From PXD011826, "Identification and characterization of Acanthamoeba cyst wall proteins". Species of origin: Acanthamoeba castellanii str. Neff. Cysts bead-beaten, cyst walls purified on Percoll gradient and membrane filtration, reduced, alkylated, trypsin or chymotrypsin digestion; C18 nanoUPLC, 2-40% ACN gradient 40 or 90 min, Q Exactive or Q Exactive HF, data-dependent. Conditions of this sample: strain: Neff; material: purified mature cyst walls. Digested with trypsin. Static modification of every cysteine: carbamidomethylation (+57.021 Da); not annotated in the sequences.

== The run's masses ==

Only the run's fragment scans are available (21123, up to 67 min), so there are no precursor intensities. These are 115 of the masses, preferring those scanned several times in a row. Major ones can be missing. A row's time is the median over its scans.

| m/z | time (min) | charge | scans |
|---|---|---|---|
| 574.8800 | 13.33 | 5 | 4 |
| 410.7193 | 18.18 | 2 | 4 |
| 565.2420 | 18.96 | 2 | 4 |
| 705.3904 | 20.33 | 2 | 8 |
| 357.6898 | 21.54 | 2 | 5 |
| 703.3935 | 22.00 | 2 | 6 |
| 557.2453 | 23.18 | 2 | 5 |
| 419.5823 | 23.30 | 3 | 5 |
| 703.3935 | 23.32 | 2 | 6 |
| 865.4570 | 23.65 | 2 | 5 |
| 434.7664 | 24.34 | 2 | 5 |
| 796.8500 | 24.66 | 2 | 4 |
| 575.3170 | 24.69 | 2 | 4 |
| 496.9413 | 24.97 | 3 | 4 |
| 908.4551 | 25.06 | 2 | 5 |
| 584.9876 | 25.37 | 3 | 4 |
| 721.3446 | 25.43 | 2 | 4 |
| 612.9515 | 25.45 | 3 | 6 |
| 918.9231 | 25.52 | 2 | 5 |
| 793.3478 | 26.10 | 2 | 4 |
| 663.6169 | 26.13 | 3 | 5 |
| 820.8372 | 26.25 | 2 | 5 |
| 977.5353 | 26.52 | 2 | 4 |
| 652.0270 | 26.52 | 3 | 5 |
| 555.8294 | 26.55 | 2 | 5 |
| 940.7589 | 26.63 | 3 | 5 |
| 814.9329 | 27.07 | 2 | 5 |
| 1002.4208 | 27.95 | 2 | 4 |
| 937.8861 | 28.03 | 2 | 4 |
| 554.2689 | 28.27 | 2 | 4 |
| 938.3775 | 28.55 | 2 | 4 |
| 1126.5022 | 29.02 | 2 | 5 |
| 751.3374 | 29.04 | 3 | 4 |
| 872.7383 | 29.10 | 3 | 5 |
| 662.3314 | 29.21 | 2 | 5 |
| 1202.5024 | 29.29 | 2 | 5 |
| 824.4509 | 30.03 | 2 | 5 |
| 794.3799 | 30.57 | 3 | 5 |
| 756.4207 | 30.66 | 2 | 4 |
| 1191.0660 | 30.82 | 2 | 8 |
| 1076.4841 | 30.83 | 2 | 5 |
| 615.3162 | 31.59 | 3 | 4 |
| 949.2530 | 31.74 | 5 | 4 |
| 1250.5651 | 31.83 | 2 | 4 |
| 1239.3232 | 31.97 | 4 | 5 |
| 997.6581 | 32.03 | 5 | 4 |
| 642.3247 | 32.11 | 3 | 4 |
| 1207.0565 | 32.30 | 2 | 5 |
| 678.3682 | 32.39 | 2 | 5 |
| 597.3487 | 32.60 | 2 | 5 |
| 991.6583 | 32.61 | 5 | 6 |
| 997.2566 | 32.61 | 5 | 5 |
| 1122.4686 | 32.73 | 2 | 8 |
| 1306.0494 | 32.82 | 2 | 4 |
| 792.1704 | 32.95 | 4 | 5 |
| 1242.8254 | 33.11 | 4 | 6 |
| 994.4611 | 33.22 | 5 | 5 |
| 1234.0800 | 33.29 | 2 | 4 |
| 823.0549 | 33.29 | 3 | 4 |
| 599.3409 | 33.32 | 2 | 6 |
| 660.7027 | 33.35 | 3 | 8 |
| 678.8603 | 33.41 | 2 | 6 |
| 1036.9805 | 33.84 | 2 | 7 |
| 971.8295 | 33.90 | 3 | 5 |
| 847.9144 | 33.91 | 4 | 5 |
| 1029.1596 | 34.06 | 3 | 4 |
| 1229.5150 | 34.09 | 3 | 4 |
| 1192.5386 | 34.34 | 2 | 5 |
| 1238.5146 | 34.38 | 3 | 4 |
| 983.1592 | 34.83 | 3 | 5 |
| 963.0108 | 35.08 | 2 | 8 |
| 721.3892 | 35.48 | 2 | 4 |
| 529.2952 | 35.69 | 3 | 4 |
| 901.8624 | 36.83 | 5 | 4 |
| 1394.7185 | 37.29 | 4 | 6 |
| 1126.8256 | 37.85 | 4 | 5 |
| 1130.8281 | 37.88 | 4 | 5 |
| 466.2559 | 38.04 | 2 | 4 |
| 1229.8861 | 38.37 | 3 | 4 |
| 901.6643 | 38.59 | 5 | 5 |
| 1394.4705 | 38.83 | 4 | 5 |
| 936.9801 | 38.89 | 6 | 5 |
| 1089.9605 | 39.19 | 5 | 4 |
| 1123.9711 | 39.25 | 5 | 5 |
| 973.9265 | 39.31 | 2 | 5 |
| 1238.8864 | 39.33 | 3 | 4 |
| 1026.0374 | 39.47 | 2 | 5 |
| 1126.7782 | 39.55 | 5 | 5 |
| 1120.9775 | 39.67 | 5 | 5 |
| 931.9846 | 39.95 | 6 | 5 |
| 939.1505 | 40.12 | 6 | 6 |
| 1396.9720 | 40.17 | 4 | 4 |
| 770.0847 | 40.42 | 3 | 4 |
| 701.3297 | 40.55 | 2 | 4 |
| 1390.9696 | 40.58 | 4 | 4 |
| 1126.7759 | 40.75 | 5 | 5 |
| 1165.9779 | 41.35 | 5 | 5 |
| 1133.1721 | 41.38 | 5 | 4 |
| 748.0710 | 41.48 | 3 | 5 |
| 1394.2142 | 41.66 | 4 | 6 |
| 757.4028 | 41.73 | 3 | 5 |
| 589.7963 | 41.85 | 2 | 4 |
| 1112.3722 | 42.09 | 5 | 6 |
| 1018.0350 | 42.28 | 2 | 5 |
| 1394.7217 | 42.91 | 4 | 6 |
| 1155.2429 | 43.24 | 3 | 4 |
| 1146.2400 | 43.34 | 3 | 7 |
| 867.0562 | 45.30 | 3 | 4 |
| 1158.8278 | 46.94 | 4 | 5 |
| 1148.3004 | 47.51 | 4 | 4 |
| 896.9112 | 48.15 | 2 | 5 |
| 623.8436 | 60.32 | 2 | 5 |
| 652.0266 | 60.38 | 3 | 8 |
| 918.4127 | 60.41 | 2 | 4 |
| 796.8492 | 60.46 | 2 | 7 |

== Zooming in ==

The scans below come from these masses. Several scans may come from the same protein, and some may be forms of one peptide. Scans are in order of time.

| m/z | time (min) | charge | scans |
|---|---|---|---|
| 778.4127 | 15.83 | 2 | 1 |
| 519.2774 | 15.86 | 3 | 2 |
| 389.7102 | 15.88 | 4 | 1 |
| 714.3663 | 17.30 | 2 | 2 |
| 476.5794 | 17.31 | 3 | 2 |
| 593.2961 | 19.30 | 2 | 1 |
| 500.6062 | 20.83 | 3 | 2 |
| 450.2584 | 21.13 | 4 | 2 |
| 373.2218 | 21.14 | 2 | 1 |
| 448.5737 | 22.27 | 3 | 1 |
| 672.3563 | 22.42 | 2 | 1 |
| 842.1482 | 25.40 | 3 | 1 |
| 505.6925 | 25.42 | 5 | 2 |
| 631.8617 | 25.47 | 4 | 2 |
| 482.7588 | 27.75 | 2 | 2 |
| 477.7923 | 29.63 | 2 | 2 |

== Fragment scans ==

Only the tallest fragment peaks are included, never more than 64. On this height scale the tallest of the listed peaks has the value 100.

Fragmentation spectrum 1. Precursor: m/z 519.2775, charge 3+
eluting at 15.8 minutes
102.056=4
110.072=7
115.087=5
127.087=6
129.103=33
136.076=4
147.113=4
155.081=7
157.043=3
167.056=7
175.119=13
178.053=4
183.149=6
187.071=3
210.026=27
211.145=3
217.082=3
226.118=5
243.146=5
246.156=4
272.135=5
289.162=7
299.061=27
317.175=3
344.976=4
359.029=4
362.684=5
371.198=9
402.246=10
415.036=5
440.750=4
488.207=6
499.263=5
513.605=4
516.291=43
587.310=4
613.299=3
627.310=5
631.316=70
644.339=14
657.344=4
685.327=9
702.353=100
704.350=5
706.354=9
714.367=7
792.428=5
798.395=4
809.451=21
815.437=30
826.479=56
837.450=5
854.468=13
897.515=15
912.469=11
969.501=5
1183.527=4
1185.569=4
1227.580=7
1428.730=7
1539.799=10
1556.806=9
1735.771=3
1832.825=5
Top candidate: KNKSEGPLADNINR [confident, 99%]
From: 60S ribosomal protein L13 (ACA1_059460, L8GVI2)
Peaks accounted for:
  102.056 Imm-E
  127.087 internal GP-CO
  155.081 internal GP
  175.119 y1+
  183.149 internal PL-CO
  187.071 internal EG
  211.145 internal PL
  217.082 internal SE
  226.118 b2-NH3+
  243.146 b2+
  272.135 y2-NH3+
  289.162 y2+
  362.684 b7-NH3++
  371.198 b7++
  402.246 y3+
  499.263 y4-NH3+
  513.605 prec-NH3+++
  516.291 y4+
  587.310 b5+
  627.310 b6-NH3+
  631.316 y5+
  644.339 b6+
  657.344 y12++
  685.327 y6-NH3+
  702.353 y6+
  714.367 y13++
  815.437 y7+
  826.479 a8+
  837.450 b8-NH3+
  854.468 b8+

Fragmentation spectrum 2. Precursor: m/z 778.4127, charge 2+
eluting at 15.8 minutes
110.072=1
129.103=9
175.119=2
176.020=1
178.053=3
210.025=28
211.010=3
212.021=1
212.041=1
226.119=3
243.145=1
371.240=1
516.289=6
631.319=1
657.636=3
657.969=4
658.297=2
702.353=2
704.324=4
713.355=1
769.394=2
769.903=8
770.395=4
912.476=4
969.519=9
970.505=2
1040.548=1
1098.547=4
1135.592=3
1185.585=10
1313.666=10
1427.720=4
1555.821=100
Same neutral mass as scan 1, at another charge and at about the same time. The peaks in common include scan 1's b2+, y1+, y4+, y5+ and y6+.
Top candidate: KNKSEGPLADNINR [confident, 99%]
From: 60S ribosomal protein L13 (ACA1_059460, L8GVI2)
Peaks accounted for:
  175.119 y1+
  226.119 b2-NH3+
  243.145 b2+
  371.240 b3+
  516.289 y4+
  631.319 y5+
  702.353 y6+
  769.394 prec-H2O++
  769.903 prec-NH3++
  912.476 y8+
  969.519 y9+
  1040.548 b10+
  1098.547 y10+
  1185.585 y11+
  1313.666 y12+
  1427.720 y13+
  1555.821 prec+

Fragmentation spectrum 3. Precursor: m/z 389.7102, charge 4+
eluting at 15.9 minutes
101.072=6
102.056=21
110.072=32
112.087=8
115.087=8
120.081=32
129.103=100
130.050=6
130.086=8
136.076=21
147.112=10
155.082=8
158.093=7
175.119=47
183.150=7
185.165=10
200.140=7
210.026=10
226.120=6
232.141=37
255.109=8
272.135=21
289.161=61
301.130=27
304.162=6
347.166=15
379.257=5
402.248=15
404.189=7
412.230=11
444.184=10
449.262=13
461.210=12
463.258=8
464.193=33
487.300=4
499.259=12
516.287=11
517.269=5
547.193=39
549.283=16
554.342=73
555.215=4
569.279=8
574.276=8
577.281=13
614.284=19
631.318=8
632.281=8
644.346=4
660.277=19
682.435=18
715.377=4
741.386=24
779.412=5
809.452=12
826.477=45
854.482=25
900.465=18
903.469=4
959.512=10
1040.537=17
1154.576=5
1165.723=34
The same neutral mass as scan 2, in a different charge state and at about the same time. Recurring here: scan 2's b10+, y1+, y4+ and y5+.
Top candidate: KNKSEGPLADNINR [confident, 99%]
From: 60S ribosomal protein L13 (ACA1_059460, L8GVI2)
Peaks accounted for:
  102.056 Imm-E
  112.087 Imm-R-NH3
  158.093 y1-NH3+
  175.119 y1+
  226.120 b2-NH3+
  272.135 y2-NH3+
  289.161 y2+
  402.248 y3+
  463.258 b9++
  499.259 y4-NH3+
  516.287 y4+
  569.279 b11-NH3++
  614.284 y5-NH3+
  631.318 y5+
  644.346 b6+
  741.386 b7+
  826.477 a8+
  854.482 b8+
  1040.537 b10+
  1154.576 b11+

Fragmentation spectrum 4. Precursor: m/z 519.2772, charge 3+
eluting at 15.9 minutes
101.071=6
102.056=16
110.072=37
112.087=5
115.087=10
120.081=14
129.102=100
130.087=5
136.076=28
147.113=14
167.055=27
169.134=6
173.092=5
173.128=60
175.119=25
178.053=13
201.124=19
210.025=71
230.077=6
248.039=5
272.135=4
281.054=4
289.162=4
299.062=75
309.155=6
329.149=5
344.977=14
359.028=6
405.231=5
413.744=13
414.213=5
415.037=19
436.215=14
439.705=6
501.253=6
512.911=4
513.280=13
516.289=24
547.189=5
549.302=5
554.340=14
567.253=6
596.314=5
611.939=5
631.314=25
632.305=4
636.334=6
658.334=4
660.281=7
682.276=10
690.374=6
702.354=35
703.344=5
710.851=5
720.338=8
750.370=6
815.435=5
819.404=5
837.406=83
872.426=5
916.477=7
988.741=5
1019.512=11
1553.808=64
Same precursor as scan 1 and at about the same time. Recurring here: that scan's y1+, y2+, y4+, y5+, y6+ and y7+.
Top candidate: KNKSEGPLADNINR [fairly confident, 90%]
From: 60S ribosomal protein L13 (ACA1_059460, L8GVI2)
Peaks accounted for:
  102.056 Imm-E
  112.087 Imm-R-NH3
  175.119 y1+
  272.135 y2-NH3+
  289.162 y2+
  513.280 prec-H2O+++
  516.289 y4+
  631.314 y5+
  702.354 y6+
  815.435 y7+

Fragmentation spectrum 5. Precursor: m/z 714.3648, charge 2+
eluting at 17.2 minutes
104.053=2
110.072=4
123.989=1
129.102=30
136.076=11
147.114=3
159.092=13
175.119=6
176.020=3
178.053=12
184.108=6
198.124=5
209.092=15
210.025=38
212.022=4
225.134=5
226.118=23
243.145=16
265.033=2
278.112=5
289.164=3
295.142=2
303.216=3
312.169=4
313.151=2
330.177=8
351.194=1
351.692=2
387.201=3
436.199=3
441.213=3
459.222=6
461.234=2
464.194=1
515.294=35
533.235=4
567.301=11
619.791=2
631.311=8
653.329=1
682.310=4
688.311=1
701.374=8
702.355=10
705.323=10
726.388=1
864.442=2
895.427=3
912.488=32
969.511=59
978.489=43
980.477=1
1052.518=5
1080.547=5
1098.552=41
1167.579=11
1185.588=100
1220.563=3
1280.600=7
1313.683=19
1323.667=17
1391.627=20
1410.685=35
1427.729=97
Compared with scan 4, this peptide measures about 128.09 Da lighter. Shared peaks include scan 4's y1+, y2+, y5+ and y6+.
Top candidate: NKSEGPLADNINR [confident, 99%]
From: 60S ribosomal protein L13 (ACA1_059460, L8GVI2)
Peaks accounted for:
  175.119 y1+
  225.134 b2-H2O+
  226.118 b2-NH3+
  243.145 b2+
  289.164 y2+
  312.169 b3-H2O+
  313.151 b3-NH3+
  330.177 b3+
  441.213 b4-H2O+
  459.222 b4+
  631.311 y5+
  702.355 y6+
  726.388 b7+
  895.427 b9-NH3+
  912.488 y8+
  969.511 y9+
  1080.547 y10-H2O+
  1098.552 y10+
  1167.579 y11-H2O+
  1185.588 y11+
  1313.683 y12+
  1427.729 prec+

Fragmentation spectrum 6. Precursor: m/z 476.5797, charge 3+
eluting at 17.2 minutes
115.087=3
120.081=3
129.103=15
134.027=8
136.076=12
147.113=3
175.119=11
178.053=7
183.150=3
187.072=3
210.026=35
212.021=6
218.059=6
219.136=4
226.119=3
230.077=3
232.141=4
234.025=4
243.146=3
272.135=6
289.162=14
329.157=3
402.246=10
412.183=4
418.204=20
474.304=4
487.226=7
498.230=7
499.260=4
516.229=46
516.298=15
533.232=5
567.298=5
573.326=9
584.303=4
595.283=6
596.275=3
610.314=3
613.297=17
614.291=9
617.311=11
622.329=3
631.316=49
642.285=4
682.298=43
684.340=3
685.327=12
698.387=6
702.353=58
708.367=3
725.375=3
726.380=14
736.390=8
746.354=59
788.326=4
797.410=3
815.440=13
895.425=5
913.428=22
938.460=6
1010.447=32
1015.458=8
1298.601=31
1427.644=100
The same neutral mass as scan 5, in a different charge state and at about the same time. The peaks in common include that scan's b2+, b7+, y1+, y2+, y5+ and y6+.
Top candidate: NKSEGPLADNINR [fairly confident, 95%]
From: 60S ribosomal protein L13 (ACA1_059460, L8GVI2)
Peaks accounted for:
  175.119 y1+
  226.119 b2-NH3+
  243.146 b2+
  272.135 y2-NH3+
  289.162 y2+
  402.246 y3+
  498.230 b5-H2O+
  499.260 y4-NH3+
  595.283 b6-H2O+
  613.297 b6+
  614.291 y5-NH3+
  631.316 y5+
  684.340 y6-H2O+
  685.327 y6-NH3+
  698.387 a7+
  702.353 y6+
  708.367 b7-H2O+
  726.380 b7+
  797.410 b8+
  815.440 y7+

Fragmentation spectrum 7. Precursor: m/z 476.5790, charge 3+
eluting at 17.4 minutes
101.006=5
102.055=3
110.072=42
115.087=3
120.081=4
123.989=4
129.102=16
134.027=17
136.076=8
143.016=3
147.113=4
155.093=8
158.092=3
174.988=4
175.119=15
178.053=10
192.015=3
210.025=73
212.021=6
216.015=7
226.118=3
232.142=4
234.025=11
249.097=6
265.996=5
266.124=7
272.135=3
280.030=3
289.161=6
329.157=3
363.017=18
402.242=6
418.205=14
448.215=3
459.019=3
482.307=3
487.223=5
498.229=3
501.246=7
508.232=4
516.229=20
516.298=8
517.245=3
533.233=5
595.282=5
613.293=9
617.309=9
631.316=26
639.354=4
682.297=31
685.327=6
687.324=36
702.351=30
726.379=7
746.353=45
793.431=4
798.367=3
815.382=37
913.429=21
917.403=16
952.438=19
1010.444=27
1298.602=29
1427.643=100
The same neutral mass as scan 5, in a different charge state and at about the same time. Recurring here: that scan's b7+, y1+, y2+, y5+ and y6+.
Top candidate: NKSEGPLADNINR [confident, 98%]
From: 60S ribosomal protein L13 (ACA1_059460, L8GVI2)
Peaks accounted for:
  102.055 Imm-E
  158.092 y1-NH3+
  175.119 y1+
  226.118 b2-NH3+
  272.135 y2-NH3+
  289.161 y2+
  402.242 y3+
  448.215 b9-NH3++
  498.229 b5-H2O+
  595.282 b6-H2O+
  613.293 b6+
  631.316 y5+
  685.327 y6-NH3+
  702.351 y6+
  726.379 b7+

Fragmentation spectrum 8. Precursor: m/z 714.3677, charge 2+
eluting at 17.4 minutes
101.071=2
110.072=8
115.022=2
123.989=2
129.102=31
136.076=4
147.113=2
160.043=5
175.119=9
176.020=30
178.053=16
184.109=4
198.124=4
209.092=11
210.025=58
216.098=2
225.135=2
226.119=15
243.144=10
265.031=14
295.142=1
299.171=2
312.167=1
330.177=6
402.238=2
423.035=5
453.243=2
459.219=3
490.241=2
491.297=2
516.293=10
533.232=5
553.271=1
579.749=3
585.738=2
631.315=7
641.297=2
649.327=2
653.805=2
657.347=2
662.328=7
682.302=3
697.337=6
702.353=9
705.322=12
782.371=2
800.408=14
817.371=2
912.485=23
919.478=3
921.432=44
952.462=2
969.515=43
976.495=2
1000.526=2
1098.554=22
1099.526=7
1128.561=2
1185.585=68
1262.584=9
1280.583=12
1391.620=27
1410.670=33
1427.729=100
The same neutral mass as scan 6, in a different charge state and at about the same time. The peaks in common include that scan's b2+, y1+, y5+ and y6+.
Top candidate: NKSEGPLADNINR [confident, 99%]
From: 60S ribosomal protein L13 (ACA1_059460, L8GVI2)
Peaks accounted for:
  175.119 y1+
  225.135 b2-H2O+
  226.119 b2-NH3+
  243.144 b2+
  312.167 b3-H2O+
  330.177 b3+
  459.219 b4+
  516.293 y4+
  631.315 y5+
  657.347 y12++
  702.353 y6+
  912.485 y8+
  969.515 y9+
  1098.554 y10+
  1185.585 y11+
  1427.729 prec+

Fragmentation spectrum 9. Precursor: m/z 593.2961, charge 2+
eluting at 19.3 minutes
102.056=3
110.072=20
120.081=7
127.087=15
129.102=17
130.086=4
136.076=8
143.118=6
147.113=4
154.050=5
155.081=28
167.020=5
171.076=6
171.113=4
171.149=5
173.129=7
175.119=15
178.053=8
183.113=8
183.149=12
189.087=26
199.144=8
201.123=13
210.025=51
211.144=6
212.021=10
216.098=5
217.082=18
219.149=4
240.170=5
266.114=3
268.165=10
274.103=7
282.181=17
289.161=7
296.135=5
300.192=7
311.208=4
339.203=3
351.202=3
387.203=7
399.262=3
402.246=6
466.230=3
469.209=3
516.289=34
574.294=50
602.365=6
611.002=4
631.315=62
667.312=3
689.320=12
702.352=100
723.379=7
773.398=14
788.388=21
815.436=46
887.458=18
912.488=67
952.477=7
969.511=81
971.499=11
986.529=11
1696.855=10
Compared with scan 5, the neutral mass is about 242.14 Da lighter. Shared peaks include scan 5's y1+, y2+, y5+, y6+, y8+ and y9+. Moved by the same mass: scan 5's b4+ to 217.082 (b2+ here).
Top candidate: SEGPLADNINR [confident, 99%]
From: 60S ribosomal protein L13 (ACA1_059460, L8GVI2)
Peaks accounted for:
  102.056 Imm-E
  127.087 internal GP-CO
  155.081 internal GP
  175.119 y1+
  183.149 internal PL-CO
  189.087 a2+
  211.144 internal PL
  217.082 b2+
  268.165 internal GPL
  274.103 b3+
  282.181 internal PLA
  289.161 y2+
  339.203 internal GPLA
  402.246 y3+
  466.230 b5-H2O+
  516.289 y4+
  631.315 y5+
  702.352 y6+
  815.436 y7+
  912.488 y8+
  952.477 y9-NH3+
  969.511 y9+

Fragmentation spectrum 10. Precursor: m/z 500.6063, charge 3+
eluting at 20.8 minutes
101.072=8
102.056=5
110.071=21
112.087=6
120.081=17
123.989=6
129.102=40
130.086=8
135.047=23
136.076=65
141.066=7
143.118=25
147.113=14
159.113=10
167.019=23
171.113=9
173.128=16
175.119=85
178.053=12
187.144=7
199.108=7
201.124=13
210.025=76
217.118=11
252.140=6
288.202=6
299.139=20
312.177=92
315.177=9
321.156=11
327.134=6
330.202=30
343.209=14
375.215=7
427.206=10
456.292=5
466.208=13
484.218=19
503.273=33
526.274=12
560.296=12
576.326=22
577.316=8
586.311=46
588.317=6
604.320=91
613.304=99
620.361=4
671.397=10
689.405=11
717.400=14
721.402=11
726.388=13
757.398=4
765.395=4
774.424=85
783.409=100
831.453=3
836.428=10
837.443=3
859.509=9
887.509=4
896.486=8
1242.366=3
Top candidate: RFAQTIGISVDHR [confident, 99%]
From: 60S ribosomal protein L13 (ACA1_059460, L8GVI2)
Peaks accounted for:
  101.072 Imm-Q
  110.071 Imm-H
  112.087 Imm-R-NH3
  120.081 Imm-F
  143.118 internal IG-CO
  171.113 internal IG
  173.128 internal IS-CO
  175.119 y1+
  201.124 internal IS
  252.140 b4++
  312.177 y2+
  375.215 b3+
  427.206 y3+
  503.273 b4+
  526.274 y4+
  576.326 a5+
  586.311 b5-H2O+
  604.320 b5+
  613.304 y5+
  689.405 a6+
  717.400 b6+
  726.388 y6+
  757.398 b7-NH3+
  765.395 y7-H2O+
  774.424 b7+
  783.409 y7+
  859.509 a8+
  887.509 b8+
  896.486 y8+

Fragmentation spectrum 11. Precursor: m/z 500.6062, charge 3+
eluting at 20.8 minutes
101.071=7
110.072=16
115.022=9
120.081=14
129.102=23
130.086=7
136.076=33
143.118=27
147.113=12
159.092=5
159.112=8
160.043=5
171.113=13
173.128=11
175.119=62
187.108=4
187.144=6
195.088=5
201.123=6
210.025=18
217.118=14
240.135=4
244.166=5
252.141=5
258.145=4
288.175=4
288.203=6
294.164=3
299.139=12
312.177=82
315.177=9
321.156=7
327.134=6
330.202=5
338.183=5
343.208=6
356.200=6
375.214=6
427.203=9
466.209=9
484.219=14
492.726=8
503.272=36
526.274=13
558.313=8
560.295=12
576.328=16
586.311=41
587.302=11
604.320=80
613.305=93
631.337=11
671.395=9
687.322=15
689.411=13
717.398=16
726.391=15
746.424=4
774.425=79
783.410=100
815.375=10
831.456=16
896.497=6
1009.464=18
Same precursor as scan 10 and at about the same time. The peaks in common include that scan's y1+, y2+, y3+, y4+, y5+, y6+, y7+ and y8+.
Top candidate: RFAQTIGISVDHR [confident, 99%]
From: 60S ribosomal protein L13 (ACA1_059460, L8GVI2)
Peaks accounted for:
  101.071 Imm-Q
  110.072 Imm-H
  120.081 Imm-F
  143.118 internal IG-CO
  159.112 internal SV-CO
  171.113 internal IG
  173.128 internal IS-CO
  175.119 y1+
  187.108 internal SV
  201.123 internal IS
  240.135 internal GIS-H2O
  252.141 b4++
  258.145 internal GIS
  312.177 y2+
  375.214 b3+
  427.203 y3+
  503.272 b4+
  526.274 y4+
  576.328 a5+
  586.311 b5-H2O+
  604.320 b5+
  613.305 y5+
  689.411 a6+
  717.398 b6+
  726.391 y6+
  774.425 b7+
  783.410 y7+
  896.497 y8+

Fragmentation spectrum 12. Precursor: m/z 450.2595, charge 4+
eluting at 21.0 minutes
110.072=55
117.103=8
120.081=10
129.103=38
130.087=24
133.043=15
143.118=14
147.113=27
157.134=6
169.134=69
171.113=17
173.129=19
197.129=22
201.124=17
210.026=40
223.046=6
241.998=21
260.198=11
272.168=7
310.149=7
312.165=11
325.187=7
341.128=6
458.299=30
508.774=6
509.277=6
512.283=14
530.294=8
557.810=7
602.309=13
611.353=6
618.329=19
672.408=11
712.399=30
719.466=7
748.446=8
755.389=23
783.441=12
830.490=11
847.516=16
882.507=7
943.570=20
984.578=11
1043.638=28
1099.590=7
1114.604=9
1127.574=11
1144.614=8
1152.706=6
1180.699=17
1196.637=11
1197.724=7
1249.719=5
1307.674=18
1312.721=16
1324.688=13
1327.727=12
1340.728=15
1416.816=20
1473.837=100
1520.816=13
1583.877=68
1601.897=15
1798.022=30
Top candidate: PVQGPLRPVVHCPTIK [confident, 98%]
From: 60S ribosomal protein L13 (ACA1_059460, L8GVI2)
Peaks accounted for:
  110.072 Imm-H
  129.103 y1-H2O+
  130.087 y1-NH3+
  133.043 Imm-C(cam)
  147.113 y1+
  169.134 a2+
  197.129 b2+
  260.198 y2+
  325.187 b3+
  458.299 y4+
  618.329 y5+
  748.446 b7+
  755.389 y6+
  1043.638 b10+
  1152.706 a11+
  1180.699 b11+
  1340.728 b12+
  1416.816 y12+
  1473.837 y13+
  1520.816 b14-H2O+
  1583.877 y14-H2O+
  1601.897 y14+
  1798.022 prec+

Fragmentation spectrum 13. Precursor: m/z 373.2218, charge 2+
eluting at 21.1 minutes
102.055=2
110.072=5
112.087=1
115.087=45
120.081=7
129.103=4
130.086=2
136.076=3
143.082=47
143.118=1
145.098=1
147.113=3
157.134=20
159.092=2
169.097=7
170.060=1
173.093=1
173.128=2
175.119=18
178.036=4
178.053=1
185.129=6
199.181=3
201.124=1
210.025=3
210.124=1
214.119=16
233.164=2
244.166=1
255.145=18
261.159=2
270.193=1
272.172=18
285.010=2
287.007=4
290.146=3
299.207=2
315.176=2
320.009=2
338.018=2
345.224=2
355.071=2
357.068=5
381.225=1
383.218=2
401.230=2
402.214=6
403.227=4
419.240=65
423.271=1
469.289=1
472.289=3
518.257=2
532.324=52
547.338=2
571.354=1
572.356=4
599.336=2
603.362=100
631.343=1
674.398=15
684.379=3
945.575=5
Top candidate: AAAIFPR [confident, 99%]
From: 60S ribosomal protein L13 (ACA1_059460, L8GVI2)
Peaks accounted for:
  112.087 Imm-R-NH3
  115.087 a2+
  120.081 Imm-F
  143.082 b2+
  157.134 internal AI-CO
  175.119 y1+
  185.129 internal AI
  214.119 b3+
  233.164 internal IF-CO
  255.145 y2-NH3+
  261.159 internal IF
  272.172 y2+
  401.230 y3-H2O+
  402.214 y3-NH3+
  419.240 y3+
  532.324 y4+
  603.362 y5+
  674.398 y6+

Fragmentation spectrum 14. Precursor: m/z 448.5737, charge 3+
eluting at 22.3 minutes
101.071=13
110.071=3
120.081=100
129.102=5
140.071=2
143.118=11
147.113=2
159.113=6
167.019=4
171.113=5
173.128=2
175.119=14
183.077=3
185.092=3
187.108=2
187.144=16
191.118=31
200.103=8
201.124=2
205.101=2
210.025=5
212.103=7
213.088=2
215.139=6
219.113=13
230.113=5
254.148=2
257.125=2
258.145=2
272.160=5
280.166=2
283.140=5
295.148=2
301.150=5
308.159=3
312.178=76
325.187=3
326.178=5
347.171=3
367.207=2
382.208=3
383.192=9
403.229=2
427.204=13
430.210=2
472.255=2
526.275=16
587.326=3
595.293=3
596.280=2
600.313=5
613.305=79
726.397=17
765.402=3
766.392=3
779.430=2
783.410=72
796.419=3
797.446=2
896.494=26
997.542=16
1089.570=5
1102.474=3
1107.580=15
Compared with scan 11, the neutral mass is about 156.10 Da lighter. The peaks in common include that scan's y1+, y2+, y3+, y4+, y5+, y7+ and y8+. Shifted by that mass: scan 11's b3+ to 219.113 (b2+ here), b4+ to 347.171 (b3+ here).
Top candidate: FAQTIGISVDHR [confident, 99%]
From: 60S ribosomal protein L13 (ACA1_059460, L8GVI2)
Peaks accounted for:
  101.071 Imm-Q
  110.071 Imm-H
  120.081 Imm-F
  143.118 internal IG-CO
  159.113 internal SV-CO
  171.113 internal IG
  173.128 internal IS-CO
  175.119 y1+
  187.108 internal SV
  187.144 internal TI-CO
  191.118 a2+
  200.103 internal AQ
  201.124 internal IS
  205.101 y3-H2O++
  212.103 internal QT-H2O
  215.139 internal TI
  219.113 b2+
  230.113 internal QT
  254.148 internal TIG-H2O
  258.145 internal GIS
  272.160 internal TIG
  283.140 internal AQT-H2O
  295.148 y2-NH3+
  301.150 internal AQT
  312.178 y2+
  347.171 b3+
  427.204 y3+
  430.210 b4-H2O+
  526.275 y4+
  595.293 y5-H2O+
  596.280 y5-NH3+
  600.313 b6-H2O+
  613.305 y5+
  765.402 y7-H2O+
  783.410 y7+
  896.494 y8+
  997.542 y9+
  1107.580 y10-H2O+

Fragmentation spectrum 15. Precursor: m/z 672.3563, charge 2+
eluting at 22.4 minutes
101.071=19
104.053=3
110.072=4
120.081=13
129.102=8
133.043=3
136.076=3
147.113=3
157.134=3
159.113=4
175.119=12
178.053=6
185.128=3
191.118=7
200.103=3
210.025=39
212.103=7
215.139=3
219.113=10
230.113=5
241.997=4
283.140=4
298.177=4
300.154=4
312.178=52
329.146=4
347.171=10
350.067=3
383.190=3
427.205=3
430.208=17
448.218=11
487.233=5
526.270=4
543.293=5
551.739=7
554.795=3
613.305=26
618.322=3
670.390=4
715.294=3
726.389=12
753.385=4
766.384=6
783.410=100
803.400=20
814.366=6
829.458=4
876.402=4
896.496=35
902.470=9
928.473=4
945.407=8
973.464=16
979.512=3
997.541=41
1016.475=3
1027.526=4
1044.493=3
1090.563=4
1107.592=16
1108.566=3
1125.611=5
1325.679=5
The same neutral mass as scan 14, at another charge and at about the same time. Recurring here: scan 14's y1+, y2+, y3+, y4+, y5+, y7+, y8+ and y9+.
Top candidate: FAQTIGISVDHR [confident, 99%]
From: 60S ribosomal protein L13 (ACA1_059460, L8GVI2)
Peaks accounted for:
  101.071 Imm-Q
  110.072 Imm-H
  120.081 Imm-F
  175.119 y1+
  191.118 a2+
  200.103 internal AQ
  212.103 internal QT-H2O
  215.139 internal TI
  219.113 b2+
  230.113 internal QT
  312.178 y2+
  347.171 b3+
  427.205 y3+
  430.208 b4-H2O+
  448.218 b4+
  526.270 y4+
  543.293 b5-H2O+
  554.795 y10-NH3++
  613.305 y5+
  618.322 b6+
  726.389 y6+
  766.384 y7-NH3+
  783.410 y7+
  896.496 y8+
  997.541 y9+
  1107.592 y10-H2O+
  1108.566 y10-NH3+

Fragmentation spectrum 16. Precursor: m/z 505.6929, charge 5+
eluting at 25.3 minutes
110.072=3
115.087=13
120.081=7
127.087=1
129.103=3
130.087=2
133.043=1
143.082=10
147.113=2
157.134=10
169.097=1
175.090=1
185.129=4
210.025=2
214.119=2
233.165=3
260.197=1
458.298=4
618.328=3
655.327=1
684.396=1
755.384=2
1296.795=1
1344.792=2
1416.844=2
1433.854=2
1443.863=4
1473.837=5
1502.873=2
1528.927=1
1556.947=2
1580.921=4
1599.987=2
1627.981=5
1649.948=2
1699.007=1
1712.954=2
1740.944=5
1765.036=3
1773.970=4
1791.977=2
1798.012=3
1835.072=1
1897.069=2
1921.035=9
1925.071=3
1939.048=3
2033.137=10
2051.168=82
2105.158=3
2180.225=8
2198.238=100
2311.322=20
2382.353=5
Compared with scan 12, this peptide measures about 726.42 Da heavier. Recurring here: scan 12's y1+, y2+, y4+, y5+, y6+ and y13+.
Top candidate: AAAIFPRPVQGPLRPVVHCPTIK [confident, 99%]
From: 60S ribosomal protein L13 (ACA1_059460, L8GVI2)
Peaks accounted for:
  110.072 Imm-H
  115.087 a2+
  120.081 Imm-F
  129.103 y1-H2O+
  130.087 y1-NH3+
  133.043 Imm-C(cam)
  143.082 b2+
  147.113 y1+
  157.134 internal AI-CO
  185.129 internal AI
  214.119 b3+
  260.197 y2+
  458.298 y4+
  618.328 y5+
  684.396 y18+++
  755.384 y6+
  1473.837 y13+
  1798.012 y16+
  2051.168 y18+
  2180.225 y19-H2O+
  2198.238 y19+
  2311.322 y20+
  2382.353 y21+

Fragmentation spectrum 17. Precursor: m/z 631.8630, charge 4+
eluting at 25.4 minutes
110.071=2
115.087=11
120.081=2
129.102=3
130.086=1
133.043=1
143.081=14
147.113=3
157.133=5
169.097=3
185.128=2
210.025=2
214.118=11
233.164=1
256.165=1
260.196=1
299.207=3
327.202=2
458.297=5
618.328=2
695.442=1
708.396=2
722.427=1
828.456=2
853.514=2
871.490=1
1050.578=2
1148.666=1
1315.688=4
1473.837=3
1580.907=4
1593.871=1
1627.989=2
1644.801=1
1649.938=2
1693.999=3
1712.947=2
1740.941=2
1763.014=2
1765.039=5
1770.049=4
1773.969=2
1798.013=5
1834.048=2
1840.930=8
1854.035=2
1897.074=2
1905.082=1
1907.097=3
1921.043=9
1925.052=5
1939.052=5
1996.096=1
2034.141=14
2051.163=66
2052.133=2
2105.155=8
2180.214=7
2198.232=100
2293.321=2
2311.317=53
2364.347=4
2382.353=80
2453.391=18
The same neutral mass as scan 16, in a different charge state and at about the same time. The peaks in common include scan 16's y4+, y5+, y13+, y16+, y18+, y19+, y20+ and y21+.
Top candidate: AAAIFPRPVQGPLRPVVHCPTIK [confident, 99%]
From: 60S ribosomal protein L13 (ACA1_059460, L8GVI2)
Peaks accounted for:
  110.071 Imm-H
  115.087 a2+
  120.081 Imm-F
  129.102 y1-H2O+
  130.086 y1-NH3+
  133.043 Imm-C(cam)
  143.081 b2+
  147.113 y1+
  157.133 internal AI-CO
  185.128 internal AI
  214.118 b3+
  256.165 internal AAI
  260.196 y2+
  299.207 a4+
  327.202 b4+
  458.297 y4+
  618.328 y5+
  1050.578 y9+
  1473.837 y13+
  1770.049 b17+
  1798.013 y16+
  1907.097 b18+
  2034.141 y18-NH3+
  2051.163 y18+
  2180.214 y19-H2O+
  2198.232 y19+
  2293.321 y20-H2O+
  2311.317 y20+
  2364.347 y21-H2O+
  2382.353 y21+
  2453.391 y22+

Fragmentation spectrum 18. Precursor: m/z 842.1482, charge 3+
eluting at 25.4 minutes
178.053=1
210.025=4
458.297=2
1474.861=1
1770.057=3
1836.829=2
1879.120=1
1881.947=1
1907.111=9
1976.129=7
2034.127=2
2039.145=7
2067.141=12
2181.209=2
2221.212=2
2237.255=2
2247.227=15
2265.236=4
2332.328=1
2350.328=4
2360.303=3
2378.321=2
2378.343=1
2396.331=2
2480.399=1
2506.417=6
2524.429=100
The same neutral mass as scan 17, at another charge and at about the same time. The peaks in common include scan 17's b17+, b18+ and y4+.
Top candidate: AAAIFPRPVQGPLRPVVHCPTIK [fairly confident, 90%]
From: 60S ribosomal protein L13 (ACA1_059460, L8GVI2)
Peaks accounted for:
  458.297 y4+
  1474.861 b14+
  1770.057 b17+
  1879.120 a18+
  1907.111 b18+
  2034.127 y18-NH3+
  2039.145 a19+
  2067.141 b19+
  2181.209 y19-NH3+
  2237.255 a21+
  2247.227 b21-H2O+
  2265.236 b21+
  2350.328 a22+
  2360.303 b22-H2O+
  2378.321 b22+
  2524.429 prec+

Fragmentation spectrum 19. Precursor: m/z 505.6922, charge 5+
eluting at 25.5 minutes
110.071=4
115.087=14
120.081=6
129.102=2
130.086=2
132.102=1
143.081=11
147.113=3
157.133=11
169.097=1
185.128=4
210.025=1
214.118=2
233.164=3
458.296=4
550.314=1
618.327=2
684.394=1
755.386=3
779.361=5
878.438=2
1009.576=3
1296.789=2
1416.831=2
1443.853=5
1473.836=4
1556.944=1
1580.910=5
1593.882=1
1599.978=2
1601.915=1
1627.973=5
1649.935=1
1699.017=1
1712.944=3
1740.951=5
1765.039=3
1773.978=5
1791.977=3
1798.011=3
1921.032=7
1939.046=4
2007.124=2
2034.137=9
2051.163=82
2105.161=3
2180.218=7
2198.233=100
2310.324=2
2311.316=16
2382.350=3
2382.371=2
The same neutral mass as scan 17, at another charge and at about the same time. Recurring here: scan 17's y4+, y5+, y13+, y16+, y18+, y19+, y20+ and y21+.
Top candidate: AAAIFPRPVQGPLRPVVHCPTIK [confident, 99%]
From: 60S ribosomal protein L13 (ACA1_059460, L8GVI2)
Peaks accounted for:
  110.071 Imm-H
  115.087 a2+
  120.081 Imm-F
  129.102 y1-H2O+
  130.086 y1-NH3+
  143.081 b2+
  147.113 y1+
  157.133 internal AI-CO
  185.128 internal AI
  214.118 b3+
  458.296 y4+
  618.327 y5+
  684.394 y18+++
  755.386 y6+
  1473.836 y13+
  1798.011 y16+
  2034.137 y18-NH3+
  2051.163 y18+
  2180.218 y19-H2O+
  2198.233 y19+
  2311.316 y20+
  2382.350 y21+

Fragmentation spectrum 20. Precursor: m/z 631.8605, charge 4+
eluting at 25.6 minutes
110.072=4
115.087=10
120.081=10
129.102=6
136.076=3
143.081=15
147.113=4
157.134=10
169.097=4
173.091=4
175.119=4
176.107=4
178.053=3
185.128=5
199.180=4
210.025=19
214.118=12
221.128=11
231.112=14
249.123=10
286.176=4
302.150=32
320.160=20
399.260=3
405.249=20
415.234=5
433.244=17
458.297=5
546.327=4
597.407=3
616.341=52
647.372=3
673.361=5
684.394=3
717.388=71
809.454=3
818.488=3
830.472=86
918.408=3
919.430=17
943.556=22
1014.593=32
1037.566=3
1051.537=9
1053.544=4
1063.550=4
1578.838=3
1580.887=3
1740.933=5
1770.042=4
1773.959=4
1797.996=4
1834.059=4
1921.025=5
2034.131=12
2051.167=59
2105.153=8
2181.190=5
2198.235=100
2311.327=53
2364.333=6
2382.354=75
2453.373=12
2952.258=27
Same precursor as scan 17 and at about the same time. Recurring here: scan 17's b17+, y1+, y4+, y18+, y19+, y20+, y21+ and y22+.
Top candidate: AAAIFPRPVQGPLRPVVHCPTIK [fairly confident, 90%]
From: 60S ribosomal protein L13 (ACA1_059460, L8GVI2)
Peaks accounted for:
  110.072 Imm-H
  115.087 a2+
  120.081 Imm-F
  129.102 y1-H2O+
  143.081 b2+
  147.113 y1+
  157.134 internal AI-CO
  185.128 internal AI
  214.118 b3+
  458.297 y4+
  684.394 y18+++
  1770.042 b17+
  2034.131 y18-NH3+
  2051.167 y18+
  2198.235 y19+
  2311.327 y20+
  2364.333 y21-H2O+
  2382.354 y21+
  2453.373 y22+

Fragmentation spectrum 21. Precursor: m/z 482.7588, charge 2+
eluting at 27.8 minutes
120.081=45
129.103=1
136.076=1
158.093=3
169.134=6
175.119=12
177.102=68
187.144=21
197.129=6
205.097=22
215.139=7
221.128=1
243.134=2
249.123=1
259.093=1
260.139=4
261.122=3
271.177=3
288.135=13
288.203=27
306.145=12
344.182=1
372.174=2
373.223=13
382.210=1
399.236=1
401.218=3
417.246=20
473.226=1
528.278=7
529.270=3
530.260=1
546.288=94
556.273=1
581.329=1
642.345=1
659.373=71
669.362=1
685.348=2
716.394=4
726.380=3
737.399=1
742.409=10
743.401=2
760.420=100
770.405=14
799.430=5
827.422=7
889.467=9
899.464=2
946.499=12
Top candidate: GFTLEELR [confident, 99%]
From: 60S ribosomal protein L13 (ACA1_059460, L8GVI2)
Peaks accounted for:
  120.081 Imm-F
  158.093 y1-NH3+
  175.119 y1+
  177.102 a2+
  187.144 internal TL-CO
  197.129 internal TL-H2O
  205.097 b2+
  215.139 internal TL
  221.128 internal FT-CO
  243.134 internal LE
  249.123 internal FT
  259.093 internal EE
  271.177 y2-NH3+
  288.135 b3-H2O+
  288.203 y2+
  306.145 b3+
  344.182 internal TLE
  372.174 internal LEE
  399.236 y3-H2O+
  401.218 b4-H2O+
  417.246 y3+
  473.226 internal TLEE
  528.278 y4-H2O+
  530.260 b5-H2O+
  546.288 y4+
  642.345 y5-NH3+
  659.373 y5+
  742.409 y6-H2O+
  743.401 y6-NH3+
  760.420 y6+

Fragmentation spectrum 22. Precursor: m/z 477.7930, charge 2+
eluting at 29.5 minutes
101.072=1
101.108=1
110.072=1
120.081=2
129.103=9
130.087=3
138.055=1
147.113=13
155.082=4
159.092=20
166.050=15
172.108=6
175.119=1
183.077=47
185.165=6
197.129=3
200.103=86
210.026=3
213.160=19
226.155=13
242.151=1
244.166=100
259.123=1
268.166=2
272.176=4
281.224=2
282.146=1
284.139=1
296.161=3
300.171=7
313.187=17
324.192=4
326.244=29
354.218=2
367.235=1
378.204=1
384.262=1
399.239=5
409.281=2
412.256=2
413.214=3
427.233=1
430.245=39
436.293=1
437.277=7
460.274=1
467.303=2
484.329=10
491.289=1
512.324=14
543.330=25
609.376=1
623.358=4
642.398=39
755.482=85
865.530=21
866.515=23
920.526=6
Top candidate: AQLVLWPK [confident, 99%]
From: 60S ribosomal protein L13 (ACA1_059460, L8GVI2)
Peaks accounted for:
  101.072 Imm-Q
  101.108 Imm-K
  129.103 y1-H2O+
  130.087 y1-NH3+
  147.113 y1+
  159.092 Imm-W
  172.108 a2+
  183.077 b2-NH3+
  185.165 internal LV-CO
  200.103 b2+
  213.160 internal LV
  226.155 y2-H2O+
  242.151 internal QL
  244.166 y2+
  272.176 internal LW-CO
  284.139 internal WP
  296.161 b3-NH3+
  300.171 internal LW
  313.187 b3+
  326.244 internal LVL
  384.262 a4+
  399.239 internal VLW
  412.256 b4+
  430.245 y3+
  512.324 internal LVLW
  543.330 y4+
  642.398 y5+
  755.482 y6+
  866.515 y7-NH3+

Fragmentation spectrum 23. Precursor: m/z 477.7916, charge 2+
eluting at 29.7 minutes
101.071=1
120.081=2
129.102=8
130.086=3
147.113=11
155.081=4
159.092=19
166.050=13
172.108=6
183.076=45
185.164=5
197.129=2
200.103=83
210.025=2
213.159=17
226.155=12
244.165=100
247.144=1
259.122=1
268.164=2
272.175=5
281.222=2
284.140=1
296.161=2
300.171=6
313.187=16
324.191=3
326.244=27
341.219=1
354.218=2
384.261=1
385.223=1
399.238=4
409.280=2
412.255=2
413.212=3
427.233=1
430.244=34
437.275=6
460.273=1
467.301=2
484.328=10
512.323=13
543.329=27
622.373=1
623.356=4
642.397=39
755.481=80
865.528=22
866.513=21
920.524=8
The same precursor as scan 22 and at about the same time. Shared peaks include scan 22's b3+, b4+, y1+, y2+, y3+, y4+, y5+ and y6+.
Top candidate: AQLVLWPK [confident, 99%]
From: 60S ribosomal protein L13 (ACA1_059460, L8GVI2)
Peaks accounted for:
  101.071 Imm-Q
  129.102 y1-H2O+
  130.086 y1-NH3+
  147.113 y1+
  159.092 Imm-W
  172.108 a2+
  183.076 b2-NH3+
  185.164 internal LV-CO
  200.103 b2+
  213.159 internal LV
  226.155 y2-H2O+
  244.165 y2+
  272.175 internal LW-CO
  284.140 internal WP
  296.161 b3-NH3+
  300.171 internal LW
  313.187 b3+
  326.244 internal LVL
  341.219 internal QLV
  384.261 a4+
  399.238 internal VLW
  412.255 b4+
  430.244 y3+
  512.323 internal LVLW
  543.329 y4+
  642.397 y5+
  755.481 y6+
  866.513 y7-NH3+

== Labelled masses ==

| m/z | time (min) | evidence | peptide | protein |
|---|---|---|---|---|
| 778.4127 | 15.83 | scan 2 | KNKSEGPLADNINR | 60S ribosomal protein L13 (L8GVI2) |
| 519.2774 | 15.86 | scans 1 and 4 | KNKSEGPLADNINR | 60S ribosomal protein L13 (L8GVI2) |
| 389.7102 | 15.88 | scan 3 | KNKSEGPLADNINR | 60S ribosomal protein L13 (L8GVI2) |
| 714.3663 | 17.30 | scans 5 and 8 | NKSEGPLADNINR | 60S ribosomal protein L13 (L8GVI2) |
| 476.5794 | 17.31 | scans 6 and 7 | NKSEGPLADNINR | 60S ribosomal protein L13 (L8GVI2) |
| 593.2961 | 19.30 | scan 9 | SEGPLADNINR | 60S ribosomal protein L13 (L8GVI2) |
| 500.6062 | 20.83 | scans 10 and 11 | RFAQTIGISVDHR | 60S ribosomal protein L13 (L8GVI2) |
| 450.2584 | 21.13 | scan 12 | PVQGPLRPVVHCPTIK | 60S ribosomal protein L13 (L8GVI2) |
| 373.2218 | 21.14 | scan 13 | AAAIFPR | 60S ribosomal protein L13 (L8GVI2) |
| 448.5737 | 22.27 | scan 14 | FAQTIGISVDHR | 60S ribosomal protein L13 (L8GVI2) |
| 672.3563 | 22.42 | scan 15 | FAQTIGISVDHR | 60S ribosomal protein L13 (L8GVI2) |
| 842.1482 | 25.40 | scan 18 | AAAIFPRPVQGPLRPVVHCPTIK | 60S ribosomal protein L13 (L8GVI2) |
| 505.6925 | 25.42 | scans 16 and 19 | AAAIFPRPVQGPLRPVVHCPTIK | 60S ribosomal protein L13 (L8GVI2) |
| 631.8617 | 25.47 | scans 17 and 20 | AAAIFPRPVQGPLRPVVHCPTIK | 60S ribosomal protein L13 (L8GVI2) |
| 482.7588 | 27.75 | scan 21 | GFTLEELR | 60S ribosomal protein L13 (L8GVI2) |
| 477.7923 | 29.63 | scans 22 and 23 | AQLVLWPK | 60S ribosomal protein L13 (L8GVI2) |

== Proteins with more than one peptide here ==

- Scans 1, 2, 3, 4, 5, 6, 7, 8, 9, 10, 11, 12, 13, 14, 15, 16, 17, 18, 19, 20, 21, 22 and 23: 10 peptides of 60S ribosomal protein L13 (ACA1_059460, L8GVI2). These scans cover residues 42-64, 74-81, 88-100, 102-115 and 121-128 of its 214 residues.